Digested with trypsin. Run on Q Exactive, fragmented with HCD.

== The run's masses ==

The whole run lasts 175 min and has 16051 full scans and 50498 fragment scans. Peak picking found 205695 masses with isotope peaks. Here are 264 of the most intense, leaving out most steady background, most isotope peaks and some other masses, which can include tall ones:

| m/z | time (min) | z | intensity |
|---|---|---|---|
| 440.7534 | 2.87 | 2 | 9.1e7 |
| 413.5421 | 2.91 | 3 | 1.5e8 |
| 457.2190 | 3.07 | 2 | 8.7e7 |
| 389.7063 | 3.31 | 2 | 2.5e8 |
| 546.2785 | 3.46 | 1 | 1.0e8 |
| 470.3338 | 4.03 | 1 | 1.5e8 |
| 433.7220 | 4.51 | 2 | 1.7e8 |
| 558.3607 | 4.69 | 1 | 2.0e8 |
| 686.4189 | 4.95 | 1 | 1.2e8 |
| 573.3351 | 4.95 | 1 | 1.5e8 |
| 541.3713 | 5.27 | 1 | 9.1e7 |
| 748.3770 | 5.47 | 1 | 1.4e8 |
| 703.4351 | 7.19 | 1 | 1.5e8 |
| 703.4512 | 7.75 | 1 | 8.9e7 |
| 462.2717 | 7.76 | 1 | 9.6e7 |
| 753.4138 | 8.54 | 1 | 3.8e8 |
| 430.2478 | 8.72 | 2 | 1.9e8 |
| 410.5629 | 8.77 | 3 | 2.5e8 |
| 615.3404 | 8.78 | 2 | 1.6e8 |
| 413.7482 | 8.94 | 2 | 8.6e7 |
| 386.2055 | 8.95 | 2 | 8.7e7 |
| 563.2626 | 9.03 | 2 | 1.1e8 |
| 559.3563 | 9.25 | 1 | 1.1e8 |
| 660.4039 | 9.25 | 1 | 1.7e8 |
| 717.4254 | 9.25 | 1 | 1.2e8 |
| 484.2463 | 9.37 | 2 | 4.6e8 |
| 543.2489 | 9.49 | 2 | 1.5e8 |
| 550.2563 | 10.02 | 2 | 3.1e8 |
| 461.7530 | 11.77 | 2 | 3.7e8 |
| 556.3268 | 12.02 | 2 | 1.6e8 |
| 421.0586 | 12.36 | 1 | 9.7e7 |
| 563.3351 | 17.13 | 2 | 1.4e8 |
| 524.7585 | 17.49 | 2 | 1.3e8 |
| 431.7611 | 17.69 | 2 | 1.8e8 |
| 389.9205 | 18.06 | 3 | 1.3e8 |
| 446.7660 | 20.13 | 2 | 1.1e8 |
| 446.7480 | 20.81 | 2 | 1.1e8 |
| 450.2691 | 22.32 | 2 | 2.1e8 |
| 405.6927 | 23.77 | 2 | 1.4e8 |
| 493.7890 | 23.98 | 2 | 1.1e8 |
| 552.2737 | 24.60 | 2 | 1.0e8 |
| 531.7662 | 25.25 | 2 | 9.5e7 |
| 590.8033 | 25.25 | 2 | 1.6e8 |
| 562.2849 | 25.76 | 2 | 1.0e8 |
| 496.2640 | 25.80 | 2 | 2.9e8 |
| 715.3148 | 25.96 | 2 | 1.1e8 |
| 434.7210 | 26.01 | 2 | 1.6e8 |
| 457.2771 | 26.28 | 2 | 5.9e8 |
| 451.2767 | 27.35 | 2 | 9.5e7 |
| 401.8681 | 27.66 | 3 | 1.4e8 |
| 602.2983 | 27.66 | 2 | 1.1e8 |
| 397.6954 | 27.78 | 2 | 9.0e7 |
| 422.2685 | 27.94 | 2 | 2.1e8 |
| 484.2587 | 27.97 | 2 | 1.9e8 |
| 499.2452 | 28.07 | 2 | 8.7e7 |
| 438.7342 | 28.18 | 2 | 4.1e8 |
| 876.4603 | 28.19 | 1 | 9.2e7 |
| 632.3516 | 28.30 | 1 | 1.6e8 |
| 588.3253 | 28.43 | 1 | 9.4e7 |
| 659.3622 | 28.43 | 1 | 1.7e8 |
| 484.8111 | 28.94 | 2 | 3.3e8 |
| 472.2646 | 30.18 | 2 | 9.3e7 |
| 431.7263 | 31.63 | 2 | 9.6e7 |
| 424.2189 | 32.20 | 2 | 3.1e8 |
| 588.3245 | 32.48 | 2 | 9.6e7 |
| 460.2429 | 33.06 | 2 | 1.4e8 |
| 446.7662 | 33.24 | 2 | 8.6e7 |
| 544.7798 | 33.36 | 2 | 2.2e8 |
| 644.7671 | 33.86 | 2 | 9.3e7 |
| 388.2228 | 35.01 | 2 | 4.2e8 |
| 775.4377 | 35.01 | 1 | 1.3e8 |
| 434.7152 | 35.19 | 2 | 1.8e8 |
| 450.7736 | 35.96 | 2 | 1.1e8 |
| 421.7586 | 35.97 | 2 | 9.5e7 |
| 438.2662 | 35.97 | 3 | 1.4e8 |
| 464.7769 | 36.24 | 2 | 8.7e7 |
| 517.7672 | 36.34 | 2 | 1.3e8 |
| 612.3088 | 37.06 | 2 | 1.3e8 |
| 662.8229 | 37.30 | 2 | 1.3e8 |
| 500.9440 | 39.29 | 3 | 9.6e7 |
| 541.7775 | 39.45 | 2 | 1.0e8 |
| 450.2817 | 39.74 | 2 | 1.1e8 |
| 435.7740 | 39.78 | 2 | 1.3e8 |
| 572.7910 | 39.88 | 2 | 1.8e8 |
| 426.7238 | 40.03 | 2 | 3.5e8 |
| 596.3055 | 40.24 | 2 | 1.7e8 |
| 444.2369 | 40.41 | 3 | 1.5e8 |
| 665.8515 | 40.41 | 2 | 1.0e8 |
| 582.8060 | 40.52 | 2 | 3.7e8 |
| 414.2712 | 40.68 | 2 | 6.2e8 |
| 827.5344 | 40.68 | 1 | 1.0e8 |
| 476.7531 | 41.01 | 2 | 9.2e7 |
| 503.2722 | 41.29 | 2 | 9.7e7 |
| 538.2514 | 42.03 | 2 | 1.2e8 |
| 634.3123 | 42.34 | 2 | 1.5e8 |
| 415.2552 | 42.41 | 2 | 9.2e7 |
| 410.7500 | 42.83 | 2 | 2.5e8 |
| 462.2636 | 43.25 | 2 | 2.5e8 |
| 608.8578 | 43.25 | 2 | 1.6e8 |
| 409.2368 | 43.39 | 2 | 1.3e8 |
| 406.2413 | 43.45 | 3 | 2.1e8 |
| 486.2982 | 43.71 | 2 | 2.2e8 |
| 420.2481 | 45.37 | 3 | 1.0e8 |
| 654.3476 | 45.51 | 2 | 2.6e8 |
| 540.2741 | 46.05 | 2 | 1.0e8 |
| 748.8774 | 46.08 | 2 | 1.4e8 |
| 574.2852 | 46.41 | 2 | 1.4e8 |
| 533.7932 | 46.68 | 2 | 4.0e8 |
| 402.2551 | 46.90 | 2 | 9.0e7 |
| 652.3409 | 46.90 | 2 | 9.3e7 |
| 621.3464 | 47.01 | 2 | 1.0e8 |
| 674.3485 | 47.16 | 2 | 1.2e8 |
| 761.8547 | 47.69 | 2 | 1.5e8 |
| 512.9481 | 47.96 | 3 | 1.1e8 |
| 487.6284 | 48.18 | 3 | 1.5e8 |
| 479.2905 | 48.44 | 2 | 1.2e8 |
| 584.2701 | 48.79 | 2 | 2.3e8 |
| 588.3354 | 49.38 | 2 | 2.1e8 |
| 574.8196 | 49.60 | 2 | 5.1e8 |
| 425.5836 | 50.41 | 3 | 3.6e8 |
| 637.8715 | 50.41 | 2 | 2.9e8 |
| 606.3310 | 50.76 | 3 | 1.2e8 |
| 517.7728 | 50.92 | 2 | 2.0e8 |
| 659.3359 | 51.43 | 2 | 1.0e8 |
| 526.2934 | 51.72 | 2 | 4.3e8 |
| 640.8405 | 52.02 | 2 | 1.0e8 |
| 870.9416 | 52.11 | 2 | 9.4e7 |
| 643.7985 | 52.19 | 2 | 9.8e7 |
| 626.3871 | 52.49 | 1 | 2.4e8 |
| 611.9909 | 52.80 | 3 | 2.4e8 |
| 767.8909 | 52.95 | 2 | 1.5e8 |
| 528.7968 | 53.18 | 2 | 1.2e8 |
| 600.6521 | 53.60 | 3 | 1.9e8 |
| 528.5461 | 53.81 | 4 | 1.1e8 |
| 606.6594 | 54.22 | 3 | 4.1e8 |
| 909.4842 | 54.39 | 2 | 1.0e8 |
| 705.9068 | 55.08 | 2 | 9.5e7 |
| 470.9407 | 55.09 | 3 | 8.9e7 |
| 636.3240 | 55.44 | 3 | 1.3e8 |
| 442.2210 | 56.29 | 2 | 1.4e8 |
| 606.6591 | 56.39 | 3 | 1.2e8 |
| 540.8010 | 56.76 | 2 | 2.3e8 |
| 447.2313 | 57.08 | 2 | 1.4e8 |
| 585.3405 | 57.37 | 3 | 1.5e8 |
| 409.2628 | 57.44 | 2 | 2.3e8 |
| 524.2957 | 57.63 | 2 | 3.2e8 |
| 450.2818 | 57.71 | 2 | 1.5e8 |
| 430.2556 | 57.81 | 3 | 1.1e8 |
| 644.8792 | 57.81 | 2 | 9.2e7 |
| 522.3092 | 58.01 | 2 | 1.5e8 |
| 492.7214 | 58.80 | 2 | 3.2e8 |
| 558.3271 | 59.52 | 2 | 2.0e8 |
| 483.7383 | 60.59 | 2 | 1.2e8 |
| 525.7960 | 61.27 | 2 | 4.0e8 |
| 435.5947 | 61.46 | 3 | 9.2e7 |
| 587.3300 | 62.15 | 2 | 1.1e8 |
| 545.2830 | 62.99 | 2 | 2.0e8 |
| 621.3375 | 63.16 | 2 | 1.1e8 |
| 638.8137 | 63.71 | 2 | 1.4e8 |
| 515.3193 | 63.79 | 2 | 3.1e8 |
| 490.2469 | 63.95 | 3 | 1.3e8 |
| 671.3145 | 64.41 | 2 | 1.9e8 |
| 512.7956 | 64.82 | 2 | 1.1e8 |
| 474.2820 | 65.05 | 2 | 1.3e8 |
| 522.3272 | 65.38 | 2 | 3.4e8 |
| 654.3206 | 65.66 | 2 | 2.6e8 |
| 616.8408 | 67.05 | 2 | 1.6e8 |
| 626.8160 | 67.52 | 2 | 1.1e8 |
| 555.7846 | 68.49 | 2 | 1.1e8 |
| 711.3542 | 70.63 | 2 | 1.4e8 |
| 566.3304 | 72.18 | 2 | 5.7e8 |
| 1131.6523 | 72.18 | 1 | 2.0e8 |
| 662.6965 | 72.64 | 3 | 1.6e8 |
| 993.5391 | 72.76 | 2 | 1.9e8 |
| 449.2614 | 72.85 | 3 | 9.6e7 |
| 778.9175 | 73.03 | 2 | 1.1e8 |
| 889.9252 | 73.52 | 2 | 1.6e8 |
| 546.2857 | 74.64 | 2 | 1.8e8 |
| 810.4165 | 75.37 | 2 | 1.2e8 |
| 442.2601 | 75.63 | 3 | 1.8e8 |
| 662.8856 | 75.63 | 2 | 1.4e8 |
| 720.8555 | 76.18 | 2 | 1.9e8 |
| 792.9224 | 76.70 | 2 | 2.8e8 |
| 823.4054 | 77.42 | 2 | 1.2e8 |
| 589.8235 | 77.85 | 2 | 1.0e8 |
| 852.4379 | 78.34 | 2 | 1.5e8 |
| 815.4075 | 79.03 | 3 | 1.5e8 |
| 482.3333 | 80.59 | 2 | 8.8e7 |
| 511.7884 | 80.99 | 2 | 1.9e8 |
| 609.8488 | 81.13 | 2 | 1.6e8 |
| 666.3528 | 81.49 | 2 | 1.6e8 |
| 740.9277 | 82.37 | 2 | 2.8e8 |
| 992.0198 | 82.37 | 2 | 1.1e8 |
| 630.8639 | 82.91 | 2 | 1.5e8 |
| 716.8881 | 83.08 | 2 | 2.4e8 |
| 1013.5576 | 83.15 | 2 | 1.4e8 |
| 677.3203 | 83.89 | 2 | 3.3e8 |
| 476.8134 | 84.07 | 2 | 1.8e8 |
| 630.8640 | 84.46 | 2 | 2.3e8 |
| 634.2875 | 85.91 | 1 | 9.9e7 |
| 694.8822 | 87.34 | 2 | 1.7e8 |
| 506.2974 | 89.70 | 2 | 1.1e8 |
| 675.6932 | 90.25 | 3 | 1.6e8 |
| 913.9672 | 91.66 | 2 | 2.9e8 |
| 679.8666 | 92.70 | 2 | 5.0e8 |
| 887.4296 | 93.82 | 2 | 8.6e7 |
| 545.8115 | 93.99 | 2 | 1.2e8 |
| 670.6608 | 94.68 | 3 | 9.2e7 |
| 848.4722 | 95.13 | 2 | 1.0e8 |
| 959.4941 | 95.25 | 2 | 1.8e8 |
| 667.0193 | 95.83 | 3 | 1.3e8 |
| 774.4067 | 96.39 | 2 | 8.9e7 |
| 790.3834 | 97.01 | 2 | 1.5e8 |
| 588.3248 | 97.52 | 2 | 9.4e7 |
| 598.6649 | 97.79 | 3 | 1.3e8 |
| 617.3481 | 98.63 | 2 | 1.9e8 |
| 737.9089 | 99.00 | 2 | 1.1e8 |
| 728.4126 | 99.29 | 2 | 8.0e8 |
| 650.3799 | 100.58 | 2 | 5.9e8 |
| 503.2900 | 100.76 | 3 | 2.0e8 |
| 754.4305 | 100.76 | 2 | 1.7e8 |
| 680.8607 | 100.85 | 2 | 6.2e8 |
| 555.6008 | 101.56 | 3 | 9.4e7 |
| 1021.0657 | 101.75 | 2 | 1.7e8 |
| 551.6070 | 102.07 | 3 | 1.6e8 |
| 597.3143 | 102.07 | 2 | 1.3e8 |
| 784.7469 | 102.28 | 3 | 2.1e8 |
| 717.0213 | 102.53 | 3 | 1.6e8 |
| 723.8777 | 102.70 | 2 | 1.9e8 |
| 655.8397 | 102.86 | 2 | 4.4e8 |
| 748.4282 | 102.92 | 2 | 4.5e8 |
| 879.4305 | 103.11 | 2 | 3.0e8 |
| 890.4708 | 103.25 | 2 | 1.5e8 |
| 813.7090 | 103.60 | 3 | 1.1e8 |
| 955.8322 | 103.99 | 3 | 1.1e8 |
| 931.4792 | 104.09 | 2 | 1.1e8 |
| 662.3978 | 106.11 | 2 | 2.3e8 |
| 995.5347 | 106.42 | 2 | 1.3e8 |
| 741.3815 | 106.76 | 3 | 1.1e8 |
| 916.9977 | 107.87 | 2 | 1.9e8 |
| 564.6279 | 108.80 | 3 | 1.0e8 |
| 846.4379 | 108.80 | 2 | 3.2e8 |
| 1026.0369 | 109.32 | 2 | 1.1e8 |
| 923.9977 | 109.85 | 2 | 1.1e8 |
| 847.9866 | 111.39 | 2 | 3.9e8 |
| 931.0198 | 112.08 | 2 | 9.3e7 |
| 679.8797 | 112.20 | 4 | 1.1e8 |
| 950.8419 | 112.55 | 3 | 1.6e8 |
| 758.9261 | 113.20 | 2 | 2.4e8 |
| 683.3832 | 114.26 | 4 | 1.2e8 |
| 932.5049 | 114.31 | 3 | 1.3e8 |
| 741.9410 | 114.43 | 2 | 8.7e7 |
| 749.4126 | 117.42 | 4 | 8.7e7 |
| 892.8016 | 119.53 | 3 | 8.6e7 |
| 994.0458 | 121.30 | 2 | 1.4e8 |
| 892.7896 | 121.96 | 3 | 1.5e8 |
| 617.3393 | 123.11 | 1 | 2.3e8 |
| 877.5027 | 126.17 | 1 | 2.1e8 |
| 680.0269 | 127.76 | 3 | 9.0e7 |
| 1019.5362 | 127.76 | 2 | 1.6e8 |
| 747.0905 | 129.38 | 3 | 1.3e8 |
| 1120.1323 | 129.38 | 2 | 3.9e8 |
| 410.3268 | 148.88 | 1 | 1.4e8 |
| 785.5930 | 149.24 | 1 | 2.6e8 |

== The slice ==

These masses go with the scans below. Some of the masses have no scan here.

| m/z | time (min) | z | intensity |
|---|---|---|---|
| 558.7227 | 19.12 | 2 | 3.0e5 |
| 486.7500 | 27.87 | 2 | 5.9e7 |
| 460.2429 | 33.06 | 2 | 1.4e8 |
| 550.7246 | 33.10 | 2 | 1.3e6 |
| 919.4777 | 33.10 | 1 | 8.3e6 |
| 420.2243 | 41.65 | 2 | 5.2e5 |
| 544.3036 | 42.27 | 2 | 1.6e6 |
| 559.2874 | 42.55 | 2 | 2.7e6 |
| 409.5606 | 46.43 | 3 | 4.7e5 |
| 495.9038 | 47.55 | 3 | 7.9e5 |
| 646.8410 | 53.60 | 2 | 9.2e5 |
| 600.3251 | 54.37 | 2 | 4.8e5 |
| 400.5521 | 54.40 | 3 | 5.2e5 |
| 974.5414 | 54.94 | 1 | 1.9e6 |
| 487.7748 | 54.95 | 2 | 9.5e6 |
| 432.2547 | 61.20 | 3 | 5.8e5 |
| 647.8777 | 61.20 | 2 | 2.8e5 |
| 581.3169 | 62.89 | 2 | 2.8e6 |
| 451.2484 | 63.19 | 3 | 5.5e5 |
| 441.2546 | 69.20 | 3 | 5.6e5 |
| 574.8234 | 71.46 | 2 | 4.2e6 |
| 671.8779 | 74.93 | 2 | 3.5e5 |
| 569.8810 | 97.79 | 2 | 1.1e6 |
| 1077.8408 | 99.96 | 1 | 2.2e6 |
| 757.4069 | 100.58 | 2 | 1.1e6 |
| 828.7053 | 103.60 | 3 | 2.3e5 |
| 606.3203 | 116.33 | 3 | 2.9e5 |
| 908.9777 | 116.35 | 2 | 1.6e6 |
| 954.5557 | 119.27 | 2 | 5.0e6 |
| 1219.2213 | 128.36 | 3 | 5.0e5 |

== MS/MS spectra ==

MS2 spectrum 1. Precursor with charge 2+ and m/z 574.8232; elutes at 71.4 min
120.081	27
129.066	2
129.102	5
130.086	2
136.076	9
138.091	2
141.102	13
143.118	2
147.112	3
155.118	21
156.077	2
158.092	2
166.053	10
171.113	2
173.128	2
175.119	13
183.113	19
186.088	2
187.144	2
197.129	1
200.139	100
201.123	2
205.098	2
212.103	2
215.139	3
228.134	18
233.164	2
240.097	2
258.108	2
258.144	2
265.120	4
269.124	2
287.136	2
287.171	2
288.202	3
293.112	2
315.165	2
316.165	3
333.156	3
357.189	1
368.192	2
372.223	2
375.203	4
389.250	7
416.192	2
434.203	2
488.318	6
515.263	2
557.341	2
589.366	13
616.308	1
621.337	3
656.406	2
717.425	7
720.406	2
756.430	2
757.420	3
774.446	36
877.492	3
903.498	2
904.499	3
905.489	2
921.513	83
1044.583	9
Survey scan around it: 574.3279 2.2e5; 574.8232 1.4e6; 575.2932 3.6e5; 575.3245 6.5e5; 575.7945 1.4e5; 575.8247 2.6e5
Candidate: NIFGQTVTIR
Confidence: 99%
Lower-ranked matches: -
Marked peaks: 120.081 is imm(F) | 158.092 is y1-NH3 | 173.128 is internal TV-CO | 175.119 is y1 | 183.113 is internal TV-H2O | 186.088 is internal GQ | 187.144 is internal TI-CO | 197.129 is internal TI-H2O | 200.139 is a2 | 201.123 is internal TV | 205.098 is internal FG | 215.139 is internal TI | 228.134 is b2 | 269.124 is internal GQT-H2O | 287.136 is internal GQT | 288.202 is y2 | 333.156 is internal FGQ | 357.189 is b3-H2O | 372.223 is y3-NH3 | 375.203 is b3 | 389.250 is y3 | 434.203 is internal FGQT | 488.318 is y4 | 589.366 is y5 | 717.425 is y6 | 756.430 is y7-H2O | 757.420 is y7-NH3 | 774.446 is y7 | 903.498 is y8-H2O | 921.513 is y8

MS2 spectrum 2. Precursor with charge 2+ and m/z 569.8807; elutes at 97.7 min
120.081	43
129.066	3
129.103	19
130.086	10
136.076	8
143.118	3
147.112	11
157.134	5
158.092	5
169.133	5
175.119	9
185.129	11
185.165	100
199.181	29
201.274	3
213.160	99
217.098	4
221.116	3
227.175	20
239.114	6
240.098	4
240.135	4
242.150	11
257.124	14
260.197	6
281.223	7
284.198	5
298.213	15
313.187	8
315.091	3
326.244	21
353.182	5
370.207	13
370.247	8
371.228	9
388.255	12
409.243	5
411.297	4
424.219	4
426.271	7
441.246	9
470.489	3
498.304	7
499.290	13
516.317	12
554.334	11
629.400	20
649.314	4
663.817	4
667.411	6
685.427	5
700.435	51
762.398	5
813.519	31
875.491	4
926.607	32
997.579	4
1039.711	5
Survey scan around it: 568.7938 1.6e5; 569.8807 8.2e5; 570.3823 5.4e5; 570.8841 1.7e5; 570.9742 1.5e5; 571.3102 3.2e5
Candidate: VLLLALQQLK
Confidence: 99%
Lower-ranked matches: -
Marked peaks: 129.103 is y1-H2O | 130.086 is y1-NH3 | 147.112 is y1 | 157.134 is internal LA-CO | 185.129 is internal LA | 185.165 is a2 | 199.181 is internal LL-CO | 213.160 is b2 | 227.175 is internal LL | 242.150 is internal LQ | 257.124 is internal QQ | 260.197 is y2 | 298.213 is internal LLA | 313.187 is internal ALQ | 326.244 is b3 | 370.207 is internal LQQ | 370.247 is y3-H2O | 371.228 is y3-NH3 | 388.255 is y3 | 411.297 is internal LLLA | 426.271 is internal LALQ | 441.246 is internal ALQQ | 498.304 is y4-H2O | 499.290 is y4-NH3 | 516.317 is y4 | 629.400 is y5 | 700.435 is y6 | 813.519 is y7 | 926.607 is y8

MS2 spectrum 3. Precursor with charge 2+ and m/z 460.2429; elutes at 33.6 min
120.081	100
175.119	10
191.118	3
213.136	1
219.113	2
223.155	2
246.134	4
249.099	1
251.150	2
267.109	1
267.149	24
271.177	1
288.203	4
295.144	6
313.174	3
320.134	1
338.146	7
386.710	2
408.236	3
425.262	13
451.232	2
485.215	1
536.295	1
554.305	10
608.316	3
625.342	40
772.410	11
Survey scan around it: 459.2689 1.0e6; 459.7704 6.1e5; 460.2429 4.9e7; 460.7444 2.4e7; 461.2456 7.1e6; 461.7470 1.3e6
Candidate: FFAEHIR
Confidence: 99%
Lower-ranked matches: -
Marked peaks: 120.081 is imm(F) | 175.119 is y1 | 191.118 is internal FA-CO | 219.113 is internal FA | 223.155 is internal HI-CO | 249.099 is internal EH-H2O | 251.150 is internal HI | 267.109 is internal EH | 267.149 is a2 | 271.177 is y2-NH3 | 288.203 is y2 | 295.144 is b2 | 313.174 is y5^2+ | 320.134 is internal AEH-H2O | 338.146 is internal AEH | 386.710 is y6^2+ | 408.236 is y3-NH3 | 425.262 is y3 | 451.232 is internal AEHI | 485.215 is internal FAEH | 536.295 is y4-H2O | 554.305 is y4 | 608.316 is y5-NH3 | 625.342 is y5 | 772.410 is y6

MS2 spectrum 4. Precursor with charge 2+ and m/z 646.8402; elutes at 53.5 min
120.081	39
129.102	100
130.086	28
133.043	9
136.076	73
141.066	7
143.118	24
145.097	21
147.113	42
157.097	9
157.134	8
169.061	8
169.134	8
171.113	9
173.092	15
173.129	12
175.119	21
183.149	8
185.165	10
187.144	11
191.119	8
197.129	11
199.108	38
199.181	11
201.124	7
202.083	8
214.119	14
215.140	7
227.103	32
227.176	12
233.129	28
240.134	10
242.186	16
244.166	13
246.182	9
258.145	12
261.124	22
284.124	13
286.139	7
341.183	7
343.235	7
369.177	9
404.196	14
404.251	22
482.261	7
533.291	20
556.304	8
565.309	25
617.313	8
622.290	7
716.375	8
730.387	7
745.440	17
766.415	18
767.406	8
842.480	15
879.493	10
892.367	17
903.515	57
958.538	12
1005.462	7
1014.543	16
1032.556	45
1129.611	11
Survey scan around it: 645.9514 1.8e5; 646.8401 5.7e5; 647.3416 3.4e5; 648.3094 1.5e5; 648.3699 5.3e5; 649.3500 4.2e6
Candidate: YPEGTILEGSVK
Confidence: 99%
Lower-ranked matches: -
Marked peaks: 129.102 is y1-H2O | 130.086 is y1-NH3 | 136.076 is imm(Y) | 147.113 is y1 | 233.129 is a2 | 246.182 is y2 | 261.124 is b2 | 284.124 is internal PEG | 556.304 is y11-H2O^2+ | 565.309 is y11^2+ | 745.440 is y7 | 903.515 is y9 | 1014.543 is y10-H2O | 1032.556 is y10 | 1129.611 is y11

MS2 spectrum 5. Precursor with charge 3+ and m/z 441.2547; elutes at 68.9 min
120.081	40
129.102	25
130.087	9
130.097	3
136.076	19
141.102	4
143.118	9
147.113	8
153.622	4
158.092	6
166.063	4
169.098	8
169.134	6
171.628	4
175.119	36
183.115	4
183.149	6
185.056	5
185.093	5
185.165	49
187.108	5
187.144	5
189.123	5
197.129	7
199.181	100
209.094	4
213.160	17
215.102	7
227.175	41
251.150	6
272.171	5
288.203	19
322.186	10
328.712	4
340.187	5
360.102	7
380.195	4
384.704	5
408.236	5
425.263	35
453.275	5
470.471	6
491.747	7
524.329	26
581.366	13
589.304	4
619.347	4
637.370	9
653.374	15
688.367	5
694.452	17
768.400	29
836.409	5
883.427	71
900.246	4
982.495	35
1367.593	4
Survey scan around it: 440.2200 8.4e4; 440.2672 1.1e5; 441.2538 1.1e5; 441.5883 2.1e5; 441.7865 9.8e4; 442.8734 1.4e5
Candidate: ILIVDDEVHIR
Confidence: 99%
Lower-ranked matches: -
Marked peaks: 158.092 is y1-NH3 | 175.119 is y1 | 185.165 is internal IV-CO | 187.108 is internal VD-CO | 199.181 is a2 | 213.160 is internal IV | 215.102 is internal VD | 227.175 is b2 | 251.150 is internal HI | 288.203 is y2 | 360.102 is internal DDE | 384.704 is y6^2+ | 408.236 is y3-NH3 | 425.263 is y3 | 491.747 is y8^2+ | 524.329 is y4 | 653.374 is y5 | 768.400 is y6 | 883.427 is y7 | 982.495 is y8

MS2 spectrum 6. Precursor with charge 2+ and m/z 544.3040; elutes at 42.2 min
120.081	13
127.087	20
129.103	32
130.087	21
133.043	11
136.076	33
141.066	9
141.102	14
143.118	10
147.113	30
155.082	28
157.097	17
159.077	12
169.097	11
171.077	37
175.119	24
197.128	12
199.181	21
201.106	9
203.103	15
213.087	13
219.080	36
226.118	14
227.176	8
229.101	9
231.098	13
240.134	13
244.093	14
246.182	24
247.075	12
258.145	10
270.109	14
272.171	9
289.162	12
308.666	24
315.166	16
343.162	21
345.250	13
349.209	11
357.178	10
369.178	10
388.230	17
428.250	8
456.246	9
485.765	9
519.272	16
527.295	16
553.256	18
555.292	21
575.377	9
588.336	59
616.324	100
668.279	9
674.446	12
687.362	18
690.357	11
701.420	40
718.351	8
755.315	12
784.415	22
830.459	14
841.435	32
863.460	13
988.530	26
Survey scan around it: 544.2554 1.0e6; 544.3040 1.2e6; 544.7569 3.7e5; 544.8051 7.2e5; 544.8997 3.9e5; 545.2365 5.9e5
Candidate: VGTELGADVVK
Confidence: 99%
Lower-ranked matches: -
Marked peaks: 129.103 is a2 | 130.087 is y1-NH3 | 147.113 is y1 | 157.097 is b2 | 240.134 is b3-H2O | 244.093 is internal GAD | 246.182 is y2 | 258.145 is b3 | 343.162 is internal GADV | 345.250 is y3 | 357.178 is internal LGAD | 369.178 is b4-H2O | 485.765 is y10-H2O^2+ | 588.336 is y6 | 701.420 is y7 | 830.459 is y8 | 988.530 is y10

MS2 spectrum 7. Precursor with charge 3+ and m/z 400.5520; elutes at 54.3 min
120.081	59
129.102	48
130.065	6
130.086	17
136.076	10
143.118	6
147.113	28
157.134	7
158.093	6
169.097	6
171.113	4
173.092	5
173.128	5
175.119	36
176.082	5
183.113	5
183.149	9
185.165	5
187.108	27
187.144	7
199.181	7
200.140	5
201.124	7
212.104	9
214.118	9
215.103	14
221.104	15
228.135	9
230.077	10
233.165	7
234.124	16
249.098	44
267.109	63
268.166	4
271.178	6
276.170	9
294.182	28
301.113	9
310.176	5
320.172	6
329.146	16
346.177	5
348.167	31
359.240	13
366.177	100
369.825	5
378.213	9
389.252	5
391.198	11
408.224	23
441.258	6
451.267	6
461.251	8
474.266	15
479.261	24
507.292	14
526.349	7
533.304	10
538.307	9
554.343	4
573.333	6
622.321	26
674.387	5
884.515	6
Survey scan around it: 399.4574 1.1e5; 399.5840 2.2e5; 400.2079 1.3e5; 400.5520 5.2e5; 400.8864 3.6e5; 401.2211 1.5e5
Candidate: EHVLVDVNFK
Confidence: 99%
Lower-ranked matches: -
Marked peaks: 120.081 is imm(F) | 129.102 is y1-H2O | 130.086 is y1-NH3 | 147.113 is y1 | 187.108 is internal VD-CO | 214.118 is internal VN | 215.103 is internal VD | 249.098 is b2-H2O | 267.109 is b2 | 276.170 is y2-H2O | 294.182 is y2 | 329.146 is internal DVN | 348.167 is b3-H2O | 366.177 is b3 | 391.198 is y3-NH3 | 408.224 is y3 | 451.267 is a4 | 461.251 is b4-H2O | 479.261 is b4 | 507.292 is y4 | 622.321 is y5

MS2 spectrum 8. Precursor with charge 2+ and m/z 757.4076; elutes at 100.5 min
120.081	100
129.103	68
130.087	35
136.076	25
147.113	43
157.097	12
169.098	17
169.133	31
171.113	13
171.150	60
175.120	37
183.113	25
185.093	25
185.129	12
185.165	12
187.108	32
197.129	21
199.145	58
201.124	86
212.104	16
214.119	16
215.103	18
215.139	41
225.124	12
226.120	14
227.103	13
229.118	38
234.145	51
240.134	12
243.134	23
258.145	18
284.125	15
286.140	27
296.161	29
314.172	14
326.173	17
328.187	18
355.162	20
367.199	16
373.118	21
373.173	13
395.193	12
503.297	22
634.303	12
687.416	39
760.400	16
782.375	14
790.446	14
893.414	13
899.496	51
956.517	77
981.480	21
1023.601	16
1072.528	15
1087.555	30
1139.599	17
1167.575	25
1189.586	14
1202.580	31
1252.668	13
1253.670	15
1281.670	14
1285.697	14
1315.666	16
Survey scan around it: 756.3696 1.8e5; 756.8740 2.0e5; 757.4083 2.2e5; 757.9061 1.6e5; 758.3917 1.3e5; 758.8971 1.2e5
Candidate: EVFDLRPYFISK
Confidence: 80%
Lower-ranked matches: -
Marked peaks: 120.081 is imm(F) | 129.103 is y1-H2O | 130.087 is y1-NH3 | 136.076 is imm(Y) | 147.113 is y1 | 201.124 is a2 | 229.118 is b2 | 234.145 is y2 | 503.297 is y8-H2O^2+ | 760.400 is b6 | 1023.601 is y8 | 1285.697 is y10

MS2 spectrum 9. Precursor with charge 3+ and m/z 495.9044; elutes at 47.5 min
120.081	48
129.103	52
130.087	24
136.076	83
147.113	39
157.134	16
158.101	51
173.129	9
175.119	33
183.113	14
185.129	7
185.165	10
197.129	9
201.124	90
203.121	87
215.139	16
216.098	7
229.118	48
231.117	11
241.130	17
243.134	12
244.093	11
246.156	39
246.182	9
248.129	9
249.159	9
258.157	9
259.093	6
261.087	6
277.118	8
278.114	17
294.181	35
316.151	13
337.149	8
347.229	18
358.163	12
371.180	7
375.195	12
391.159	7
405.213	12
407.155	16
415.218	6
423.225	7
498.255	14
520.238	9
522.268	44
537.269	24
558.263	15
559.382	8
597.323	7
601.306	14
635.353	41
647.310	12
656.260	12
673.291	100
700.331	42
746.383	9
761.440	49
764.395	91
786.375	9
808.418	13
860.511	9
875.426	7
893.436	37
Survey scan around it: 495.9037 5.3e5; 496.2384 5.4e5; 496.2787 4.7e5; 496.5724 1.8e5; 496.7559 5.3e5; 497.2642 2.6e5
Candidate: TREGNDLYNEFK
Confidence: 99%
Lower-ranked matches: -
Marked peaks: 120.081 is imm(F) | 129.103 is y1-H2O | 130.087 is y1-NH3 | 136.076 is imm(Y) | 147.113 is y1 | 241.130 is b2-NH3 | 258.157 is b2 | 294.181 is y2 | 337.149 is b6^2+ | 391.159 is internal NEF | 405.213 is y3-H2O | 407.155 is internal YNE | 423.225 is y3 | 520.238 is y4-NH3 | 537.269 is y4 | 558.263 is b5 | 656.260 is b6-NH3 | 673.291 is b6 | 700.331 is y5 | 786.375 is b7

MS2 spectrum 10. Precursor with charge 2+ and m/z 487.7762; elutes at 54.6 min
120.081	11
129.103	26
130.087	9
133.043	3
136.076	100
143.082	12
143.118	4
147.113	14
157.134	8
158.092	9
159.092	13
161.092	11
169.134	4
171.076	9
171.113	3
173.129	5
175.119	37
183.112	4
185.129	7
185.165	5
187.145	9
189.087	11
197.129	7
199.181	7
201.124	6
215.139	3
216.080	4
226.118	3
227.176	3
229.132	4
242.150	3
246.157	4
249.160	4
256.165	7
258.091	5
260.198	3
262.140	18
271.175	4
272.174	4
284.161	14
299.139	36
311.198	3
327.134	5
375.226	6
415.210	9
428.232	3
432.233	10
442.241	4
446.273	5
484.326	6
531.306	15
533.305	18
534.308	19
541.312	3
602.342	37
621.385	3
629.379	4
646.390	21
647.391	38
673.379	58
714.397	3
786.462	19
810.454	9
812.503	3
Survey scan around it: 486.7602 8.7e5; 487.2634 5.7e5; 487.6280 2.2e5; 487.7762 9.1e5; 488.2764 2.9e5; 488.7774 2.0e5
Candidate: STIAAVWAR
Confidence: 99%
Lower-ranked matches: -
Marked peaks: 158.092 is y1-NH3 | 159.092 is imm(W) | 161.092 is a2 | 171.076 is b2-H2O | 175.119 is y1 | 189.087 is b2 | 229.132 is y2-NH3 | 242.150 is internal AAV | 246.157 is y2 | 256.165 is internal IAA | 284.161 is b3-H2O | 415.210 is y3-NH3 | 428.232 is internal AAVW | 432.233 is y3 | 531.306 is y4 | 602.342 is y5 | 673.379 is y6 | 786.462 is y7

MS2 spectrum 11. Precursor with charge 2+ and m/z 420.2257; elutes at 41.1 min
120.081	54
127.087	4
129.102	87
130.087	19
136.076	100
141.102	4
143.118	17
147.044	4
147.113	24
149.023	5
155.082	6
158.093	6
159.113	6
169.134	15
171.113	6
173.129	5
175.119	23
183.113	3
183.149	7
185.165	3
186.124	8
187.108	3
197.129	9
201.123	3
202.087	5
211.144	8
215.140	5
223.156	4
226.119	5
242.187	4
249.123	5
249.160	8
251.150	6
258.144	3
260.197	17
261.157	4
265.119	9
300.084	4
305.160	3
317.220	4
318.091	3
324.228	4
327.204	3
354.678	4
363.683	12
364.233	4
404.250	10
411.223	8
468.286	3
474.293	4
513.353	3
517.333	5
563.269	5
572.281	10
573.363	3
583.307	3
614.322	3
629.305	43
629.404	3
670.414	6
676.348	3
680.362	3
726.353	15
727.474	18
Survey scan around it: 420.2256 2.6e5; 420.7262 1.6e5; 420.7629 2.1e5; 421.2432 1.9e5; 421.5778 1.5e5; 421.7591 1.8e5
Candidate: IPGSYFR
Confidence: 90%
Lower-ranked matches: -
Marked peaks: 120.081 is imm(F) | 127.087 is internal PG-CO | 136.076 is imm(Y) | 155.082 is internal PG | 158.093 is y1-NH3 | 175.119 is y1 | 183.149 is a2 | 211.144 is b2 | 305.160 is y2-NH3 | 354.678 is y6-H2O^2+ | 363.683 is y6^2+ | 411.223 is precursor-H2O^2+ | 572.281 is y4 | 629.305 is y5 | 726.353 is y6

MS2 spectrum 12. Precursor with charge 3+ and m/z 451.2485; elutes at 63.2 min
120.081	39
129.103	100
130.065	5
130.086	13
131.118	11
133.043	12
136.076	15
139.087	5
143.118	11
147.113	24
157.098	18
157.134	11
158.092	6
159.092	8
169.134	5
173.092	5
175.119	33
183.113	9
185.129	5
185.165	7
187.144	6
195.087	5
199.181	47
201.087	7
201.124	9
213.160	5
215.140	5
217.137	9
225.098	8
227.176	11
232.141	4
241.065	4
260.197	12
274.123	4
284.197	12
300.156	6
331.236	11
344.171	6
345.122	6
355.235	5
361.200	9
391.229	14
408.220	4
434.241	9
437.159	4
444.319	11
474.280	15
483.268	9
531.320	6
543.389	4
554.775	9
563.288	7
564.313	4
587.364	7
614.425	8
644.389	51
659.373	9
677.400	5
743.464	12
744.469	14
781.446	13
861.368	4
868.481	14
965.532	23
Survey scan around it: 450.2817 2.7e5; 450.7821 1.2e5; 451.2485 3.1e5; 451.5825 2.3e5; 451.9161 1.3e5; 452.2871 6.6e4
Candidate: IIC(cam)PSHGIIWR
Confidence: 99%
Lower-ranked matches: -
Marked peaks: 133.043 is imm(C(cam)) | 158.092 is y1-NH3 | 159.092 is imm(W) | 175.119 is y1 | 199.181 is a2 | 227.176 is b2 | 284.197 is internal GII | 344.171 is y2-NH3 | 345.122 is internal C(cam)PS | 361.200 is y2 | 391.229 is y6^2+ | 474.280 is y3 | 483.268 is y8^2+ | 554.775 is y9-NH3^2+ | 563.288 is y9^2+ | 587.364 is y4 | 644.389 is y5 | 781.446 is y6 | 868.481 is y7 | 965.532 is y8

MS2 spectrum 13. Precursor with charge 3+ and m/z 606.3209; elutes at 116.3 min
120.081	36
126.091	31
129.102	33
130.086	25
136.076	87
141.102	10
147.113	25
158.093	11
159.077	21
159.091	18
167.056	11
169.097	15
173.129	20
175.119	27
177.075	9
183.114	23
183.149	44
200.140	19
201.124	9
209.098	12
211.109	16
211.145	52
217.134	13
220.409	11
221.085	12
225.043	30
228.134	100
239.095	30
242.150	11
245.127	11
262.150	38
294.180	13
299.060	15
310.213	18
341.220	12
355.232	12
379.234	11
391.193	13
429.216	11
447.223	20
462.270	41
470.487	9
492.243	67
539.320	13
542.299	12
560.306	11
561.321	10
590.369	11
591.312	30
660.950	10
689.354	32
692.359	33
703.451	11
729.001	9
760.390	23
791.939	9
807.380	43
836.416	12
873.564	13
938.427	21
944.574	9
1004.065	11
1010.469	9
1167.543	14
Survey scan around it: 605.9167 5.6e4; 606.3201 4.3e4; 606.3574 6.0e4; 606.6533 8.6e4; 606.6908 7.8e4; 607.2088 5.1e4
Candidate: LNIPLVSAAMDTVTESR
Confidence: 99%
Lower-ranked matches: -
Marked peaks: 158.093 is y1-NH3 | 175.119 is y1 | 200.140 is a2 | 211.109 is b2-NH3 | 228.134 is b2 | 245.127 is y2-NH3 | 262.150 is y2 | 310.213 is internal PLV | 341.220 is b3 | 391.193 is y3 | 492.243 is y4 | 539.320 is internal PLVSAA | 591.312 is y5 | 692.359 is y6 | 807.380 is y7 | 938.427 is y8 | 1167.543 is y11

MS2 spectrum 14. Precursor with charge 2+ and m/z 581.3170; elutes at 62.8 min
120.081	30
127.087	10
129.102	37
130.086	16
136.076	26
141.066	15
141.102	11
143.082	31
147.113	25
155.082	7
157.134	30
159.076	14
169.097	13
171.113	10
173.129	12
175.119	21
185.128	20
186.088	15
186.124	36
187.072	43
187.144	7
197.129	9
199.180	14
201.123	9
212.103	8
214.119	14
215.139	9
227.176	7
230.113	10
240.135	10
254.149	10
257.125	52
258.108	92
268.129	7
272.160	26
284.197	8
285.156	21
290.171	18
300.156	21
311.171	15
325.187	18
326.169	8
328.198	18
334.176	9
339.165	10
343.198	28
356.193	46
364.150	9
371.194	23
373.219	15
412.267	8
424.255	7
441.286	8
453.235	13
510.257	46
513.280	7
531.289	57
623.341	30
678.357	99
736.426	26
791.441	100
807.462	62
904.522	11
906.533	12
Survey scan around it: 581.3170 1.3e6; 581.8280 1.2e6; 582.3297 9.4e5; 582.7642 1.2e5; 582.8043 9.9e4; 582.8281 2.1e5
Candidate: ADAIIFGTPTR
Confidence: 99%
Lower-ranked matches: -
Marked peaks: 120.081 is imm(F) | 159.076 is a2 | 175.119 is y1 | 187.072 is b2 | 230.113 is a3 | 258.108 is b3 | 300.156 is internal DAI | 343.198 is a4 | 356.193 is y3-NH3 | 371.194 is b4 | 373.219 is y3 | 513.280 is y5-H2O | 531.289 is y5 | 678.357 is y6 | 791.441 is y7 | 904.522 is y8

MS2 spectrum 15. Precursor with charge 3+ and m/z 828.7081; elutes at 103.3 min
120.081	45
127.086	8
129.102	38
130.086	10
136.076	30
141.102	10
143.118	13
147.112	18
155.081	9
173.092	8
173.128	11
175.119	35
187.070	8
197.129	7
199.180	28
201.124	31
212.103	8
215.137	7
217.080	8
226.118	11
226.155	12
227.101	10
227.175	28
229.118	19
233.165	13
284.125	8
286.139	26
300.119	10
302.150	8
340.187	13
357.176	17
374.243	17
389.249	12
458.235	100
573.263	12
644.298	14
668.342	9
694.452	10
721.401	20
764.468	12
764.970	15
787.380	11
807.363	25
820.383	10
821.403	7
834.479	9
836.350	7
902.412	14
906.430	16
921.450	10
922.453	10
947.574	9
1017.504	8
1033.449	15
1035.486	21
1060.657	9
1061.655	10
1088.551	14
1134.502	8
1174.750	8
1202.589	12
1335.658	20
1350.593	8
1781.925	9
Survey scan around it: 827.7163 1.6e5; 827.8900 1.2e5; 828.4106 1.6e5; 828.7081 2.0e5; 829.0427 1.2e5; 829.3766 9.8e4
Candidate: KGEETIEDMTDTVEVYADPADR
Confidence: 99%
Lower-ranked matches: -
Marked peaks: 136.076 is imm(Y) | 175.119 is y1 | 284.125 is internal ADP | 458.235 is y4 | 573.263 is y5 | 644.298 is y6 | 787.380 is b7 | 807.363 is y7 | 902.412 is b8 | 906.430 is y8 | 1033.449 is b9 | 1035.486 is y9 | 1134.502 is b10

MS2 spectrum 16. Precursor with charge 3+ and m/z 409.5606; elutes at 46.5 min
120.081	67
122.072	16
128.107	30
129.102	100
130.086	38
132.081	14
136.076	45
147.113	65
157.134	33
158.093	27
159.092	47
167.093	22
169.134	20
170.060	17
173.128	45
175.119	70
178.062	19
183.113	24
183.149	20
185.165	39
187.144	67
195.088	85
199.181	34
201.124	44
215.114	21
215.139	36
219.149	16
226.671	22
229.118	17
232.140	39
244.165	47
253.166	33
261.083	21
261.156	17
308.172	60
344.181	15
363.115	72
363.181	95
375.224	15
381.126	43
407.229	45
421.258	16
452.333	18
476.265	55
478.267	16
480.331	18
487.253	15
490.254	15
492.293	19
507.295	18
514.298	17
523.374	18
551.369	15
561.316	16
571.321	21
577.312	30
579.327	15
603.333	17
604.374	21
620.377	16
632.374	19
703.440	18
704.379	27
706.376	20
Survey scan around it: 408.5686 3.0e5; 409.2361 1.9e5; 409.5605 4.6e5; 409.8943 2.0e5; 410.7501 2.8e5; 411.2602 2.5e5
Candidate: GHILASATLMGR
Confidence: 99%
Lower-ranked matches: -
Marked peaks: 158.093 is y1-NH3 | 167.093 is a2 | 175.119 is y1 | 195.088 is b2 | 215.114 is y2-NH3 | 232.140 is y2 | 308.172 is b3 | 363.181 is y3 | 421.258 is b4 | 476.265 is y4 | 492.293 is b5 | 561.316 is b6-H2O | 577.312 is y5 | 579.327 is b6

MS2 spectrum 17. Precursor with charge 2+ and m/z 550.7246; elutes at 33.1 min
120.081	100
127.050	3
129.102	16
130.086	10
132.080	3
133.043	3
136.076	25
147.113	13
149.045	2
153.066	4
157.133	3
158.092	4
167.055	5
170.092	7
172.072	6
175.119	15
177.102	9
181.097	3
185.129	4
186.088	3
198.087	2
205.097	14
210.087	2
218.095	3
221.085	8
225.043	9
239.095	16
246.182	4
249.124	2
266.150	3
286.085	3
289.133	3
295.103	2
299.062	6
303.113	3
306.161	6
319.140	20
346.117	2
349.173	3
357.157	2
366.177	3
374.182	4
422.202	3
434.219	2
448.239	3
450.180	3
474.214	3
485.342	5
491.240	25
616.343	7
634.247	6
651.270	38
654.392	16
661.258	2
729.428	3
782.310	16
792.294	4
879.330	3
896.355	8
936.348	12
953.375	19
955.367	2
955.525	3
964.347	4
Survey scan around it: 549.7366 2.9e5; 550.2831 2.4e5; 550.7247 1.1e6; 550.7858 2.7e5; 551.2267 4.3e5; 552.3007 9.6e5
Candidate: FGNMC(cam)GQMR
Confidence: 99%
Lower-ranked matches: -
Marked peaks: 120.081 is imm(F) | 133.043 is imm(C(cam)) | 158.092 is y1-NH3 | 172.072 is internal GN | 175.119 is y1 | 177.102 is a2 | 186.088 is internal GQ | 205.097 is b2 | 289.133 is y2-NH3 | 303.113 is internal GNM | 306.161 is y2 | 319.140 is b3 | 346.117 is internal C(cam)GQ | 434.219 is y3 | 450.180 is b4 | 474.214 is y4-NH3 | 491.240 is y4 | 634.247 is y5-NH3 | 651.270 is y5 | 782.310 is y6 | 879.330 is y7-NH3 | 896.355 is y7 | 936.348 is y8-NH3 | 953.375 is y8

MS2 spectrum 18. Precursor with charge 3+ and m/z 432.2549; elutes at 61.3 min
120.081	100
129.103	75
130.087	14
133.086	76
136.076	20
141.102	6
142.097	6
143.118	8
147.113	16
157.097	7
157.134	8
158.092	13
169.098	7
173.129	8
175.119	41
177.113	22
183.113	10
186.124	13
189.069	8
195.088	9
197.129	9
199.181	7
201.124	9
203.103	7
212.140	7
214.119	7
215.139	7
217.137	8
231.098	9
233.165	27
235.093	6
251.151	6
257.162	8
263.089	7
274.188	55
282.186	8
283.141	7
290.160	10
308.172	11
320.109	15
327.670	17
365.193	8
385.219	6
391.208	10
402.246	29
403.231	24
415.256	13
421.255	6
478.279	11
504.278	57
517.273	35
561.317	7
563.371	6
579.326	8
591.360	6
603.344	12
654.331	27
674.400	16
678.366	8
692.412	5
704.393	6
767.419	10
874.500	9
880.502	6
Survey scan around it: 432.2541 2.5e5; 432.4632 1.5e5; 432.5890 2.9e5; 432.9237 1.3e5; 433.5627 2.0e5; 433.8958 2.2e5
Candidate: IGIHGLTVTEVR
Confidence: 98%
Lower-ranked matches: -
Marked peaks: 143.118 is a2 | 158.092 is y1-NH3 | 175.119 is y1 | 257.162 is y2-NH3 | 274.188 is y2 | 308.172 is internal GIH | 365.193 is internal GIHG | 385.219 is y3-H2O | 403.231 is y3 | 415.256 is internal LTVT | 421.255 is b4 | 478.279 is b5 | 504.278 is y4 | 591.360 is b6 | 603.344 is y5 | 674.400 is b7-H2O | 692.412 is b7 | 704.393 is y6 | 874.500 is y8

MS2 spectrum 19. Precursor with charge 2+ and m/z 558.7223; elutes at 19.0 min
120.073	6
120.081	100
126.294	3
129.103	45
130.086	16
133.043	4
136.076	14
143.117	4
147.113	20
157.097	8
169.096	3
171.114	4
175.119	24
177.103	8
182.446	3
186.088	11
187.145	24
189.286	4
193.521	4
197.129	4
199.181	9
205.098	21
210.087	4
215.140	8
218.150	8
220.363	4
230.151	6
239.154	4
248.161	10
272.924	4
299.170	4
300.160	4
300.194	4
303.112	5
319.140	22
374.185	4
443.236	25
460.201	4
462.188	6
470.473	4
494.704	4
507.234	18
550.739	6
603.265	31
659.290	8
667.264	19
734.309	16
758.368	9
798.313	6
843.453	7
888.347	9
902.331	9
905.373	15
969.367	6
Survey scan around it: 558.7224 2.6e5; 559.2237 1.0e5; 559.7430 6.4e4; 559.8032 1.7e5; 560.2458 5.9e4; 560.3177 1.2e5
Against scan 17, the neutral mass is about 16.00 Da heavier. Shared peaks include scan 17's b2, b3 and y1. Shifted by that mass: scan 17's y4 to 507.234, y5 to 667.264, y6 to 798.313, y8 to 969.367.
Candidate: FGNMC(cam)GQM(ox)R
Confidence: 99%
Lower-ranked matches: -
Marked peaks: 120.081 is imm(F) | 133.043 is imm(C(cam)) | 175.119 is y1 | 177.103 is a2 | 205.098 is b2 | 303.112 is internal GNM | 319.140 is b3 | 443.236 is y4-CH4SO | 507.234 is y4 | 603.265 is y5-CH4SO | 667.264 is y5 | 734.309 is y6-CH4SO | 798.313 is y6 | 905.373 is y8-CH4SO | 969.367 is y8

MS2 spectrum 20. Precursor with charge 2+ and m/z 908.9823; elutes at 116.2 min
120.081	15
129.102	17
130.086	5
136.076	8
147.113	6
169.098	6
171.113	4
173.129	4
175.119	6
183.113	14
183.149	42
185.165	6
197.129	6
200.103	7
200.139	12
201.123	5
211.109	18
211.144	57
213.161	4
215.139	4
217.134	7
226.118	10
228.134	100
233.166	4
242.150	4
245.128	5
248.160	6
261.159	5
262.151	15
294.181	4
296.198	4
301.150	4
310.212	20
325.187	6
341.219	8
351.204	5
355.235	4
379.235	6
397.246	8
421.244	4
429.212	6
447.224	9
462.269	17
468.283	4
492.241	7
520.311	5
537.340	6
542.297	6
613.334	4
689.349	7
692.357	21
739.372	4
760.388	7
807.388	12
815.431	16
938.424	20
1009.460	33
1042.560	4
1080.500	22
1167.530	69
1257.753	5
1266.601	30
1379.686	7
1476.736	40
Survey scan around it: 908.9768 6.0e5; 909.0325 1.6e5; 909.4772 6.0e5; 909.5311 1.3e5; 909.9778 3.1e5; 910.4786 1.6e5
The same neutral mass as scan 13, in a different charge state and at about the same time. Shared peaks include that scan's b3, y1, y2, y4, y6, y7, y8 and y11.
Candidate: LNIPLVSAAMDTVTESR
Confidence: 90%
Lower-ranked matches: -
Marked peaks: 173.129 is internal TV-CO | 175.119 is y1 | 183.113 is internal TV-H2O | 183.149 is internal IP-CO | 185.165 is internal LV-CO | 200.139 is a2 | 201.123 is internal TV | 211.109 is b2-NH3 | 211.144 is internal IP | 213.161 is internal LV | 228.134 is b2 | 245.128 is y2-NH3 | 262.151 is y2 | 310.212 is internal PLV | 325.187 is internal NIP | 341.219 is b3 | 397.246 is internal PLVS | 421.244 is b4-NH3 | 468.283 is internal PLVSA | 492.241 is y4 | 692.357 is y6 | 807.388 is y7 | 938.424 is y8 | 1009.460 is y9 | 1080.500 is y10 | 1167.530 is y11 | 1266.601 is y12 | 1379.686 is y13 | 1476.736 is y14

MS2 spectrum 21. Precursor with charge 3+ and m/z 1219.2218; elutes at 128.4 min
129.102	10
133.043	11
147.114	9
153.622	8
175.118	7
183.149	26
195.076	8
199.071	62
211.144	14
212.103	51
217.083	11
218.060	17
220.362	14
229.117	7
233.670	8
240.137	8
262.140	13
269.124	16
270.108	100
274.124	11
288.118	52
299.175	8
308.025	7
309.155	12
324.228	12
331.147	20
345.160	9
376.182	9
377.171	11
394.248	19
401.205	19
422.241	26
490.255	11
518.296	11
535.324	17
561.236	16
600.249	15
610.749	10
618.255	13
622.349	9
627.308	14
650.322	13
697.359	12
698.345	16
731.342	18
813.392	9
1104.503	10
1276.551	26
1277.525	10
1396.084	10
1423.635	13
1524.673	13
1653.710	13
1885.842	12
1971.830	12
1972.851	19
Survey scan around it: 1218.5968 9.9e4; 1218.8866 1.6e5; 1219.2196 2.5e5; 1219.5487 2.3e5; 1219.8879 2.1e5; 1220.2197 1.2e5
Candidate: DTALC(cam)GLGQTMPNPILSTMDTFANEYEAHVDDK with an M+1 precursor
Confidence: 85%
Lower-ranked matches: -
Marked peaks: 129.102 is y1-H2O | 133.043 is imm(C(cam)) | 147.114 is y1 | 199.071 is b2-H2O | 217.083 is b2 | 262.140 is y2 | 270.108 is b3-H2O | 288.118 is b3 | 299.175 is internal LGQ | 309.155 is internal PNP | 324.228 is internal PIL | 331.147 is internal LC(cam)G | 345.160 is internal ALC(cam) | 377.171 is y3 | 401.205 is b4 | 422.241 is internal PNPI | 535.324 is internal PNPIL | 561.236 is b5 | 600.249 is b6-H2O | 618.255 is b6 | 731.342 is b7 | 1653.710 is y14 | 1972.851 is y17

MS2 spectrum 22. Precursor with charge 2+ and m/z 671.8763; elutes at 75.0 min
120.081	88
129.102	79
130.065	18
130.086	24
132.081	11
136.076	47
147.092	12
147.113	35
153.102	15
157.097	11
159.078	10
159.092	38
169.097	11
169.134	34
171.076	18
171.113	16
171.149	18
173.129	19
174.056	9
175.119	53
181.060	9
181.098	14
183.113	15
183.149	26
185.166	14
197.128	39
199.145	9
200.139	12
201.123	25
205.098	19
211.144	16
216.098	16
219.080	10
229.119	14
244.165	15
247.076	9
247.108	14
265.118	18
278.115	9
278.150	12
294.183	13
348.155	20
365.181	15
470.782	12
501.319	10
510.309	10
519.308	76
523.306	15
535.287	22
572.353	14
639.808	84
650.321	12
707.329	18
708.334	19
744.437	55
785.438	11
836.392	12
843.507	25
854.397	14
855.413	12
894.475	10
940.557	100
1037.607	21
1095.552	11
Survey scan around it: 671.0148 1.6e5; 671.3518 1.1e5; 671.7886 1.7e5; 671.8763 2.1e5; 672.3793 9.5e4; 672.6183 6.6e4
Candidate: FGTPPVATAVGGLR
Confidence: 99%
Lower-ranked matches: -
Marked peaks: 120.081 is imm(F) | 175.119 is y1 | 205.098 is b2 | 278.150 is a3 | 294.183 is internal PPV | 470.782 is y10^2+ | 501.319 is y5 | 510.309 is y11-H2O^2+ | 519.308 is y11^2+ | 572.353 is y6 | 744.437 is y8 | 843.507 is y9 | 940.557 is y10 | 1037.607 is y11

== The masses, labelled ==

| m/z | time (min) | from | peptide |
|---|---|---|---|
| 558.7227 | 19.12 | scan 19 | FGNMC(cam)GQM(ox)R |
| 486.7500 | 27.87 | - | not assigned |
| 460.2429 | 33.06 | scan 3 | FFAEHIR |
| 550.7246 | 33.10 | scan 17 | FGNMC(cam)GQMR |
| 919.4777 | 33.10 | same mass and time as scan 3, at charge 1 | FFAEHIR |
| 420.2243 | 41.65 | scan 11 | IPGSYFR |
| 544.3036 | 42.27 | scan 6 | VGTELGADVVK |
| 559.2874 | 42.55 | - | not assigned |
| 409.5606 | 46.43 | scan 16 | GHILASATLMGR |
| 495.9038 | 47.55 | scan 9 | TREGNDLYNEFK |
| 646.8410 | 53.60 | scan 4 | YPEGTILEGSVK |
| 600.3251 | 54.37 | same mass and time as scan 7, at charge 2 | EHVLVDVNFK |
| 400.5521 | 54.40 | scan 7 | EHVLVDVNFK |
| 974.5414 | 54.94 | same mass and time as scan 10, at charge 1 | STIAAVWAR |
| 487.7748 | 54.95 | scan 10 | STIAAVWAR |
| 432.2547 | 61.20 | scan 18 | IGIHGLTVTEVR |
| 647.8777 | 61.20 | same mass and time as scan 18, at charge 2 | IGIHGLTVTEVR |
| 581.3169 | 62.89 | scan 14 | ADAIIFGTPTR |
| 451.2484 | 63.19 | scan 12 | IIC(cam)PSHGIIWR |
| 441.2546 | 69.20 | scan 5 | ILIVDDEVHIR |
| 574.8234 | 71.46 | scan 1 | NIFGQTVTIR |
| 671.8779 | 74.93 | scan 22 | FGTPPVATAVGGLR |
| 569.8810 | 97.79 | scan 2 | VLLLALQQLK |
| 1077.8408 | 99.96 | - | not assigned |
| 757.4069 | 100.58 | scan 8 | EVFDLRPYFISK (uncertain) |
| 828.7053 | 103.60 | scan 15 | KGEETIEDMTDTVEVYADPADR |
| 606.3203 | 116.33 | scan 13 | LNIPLVSAAMDTVTESR |
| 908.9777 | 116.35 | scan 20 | LNIPLVSAAMDTVTESR |
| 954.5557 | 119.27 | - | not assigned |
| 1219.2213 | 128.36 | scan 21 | DTALC(cam)GLGQTMPNPILSTMDTFANEYEAHVDDK with an M+1 precursor |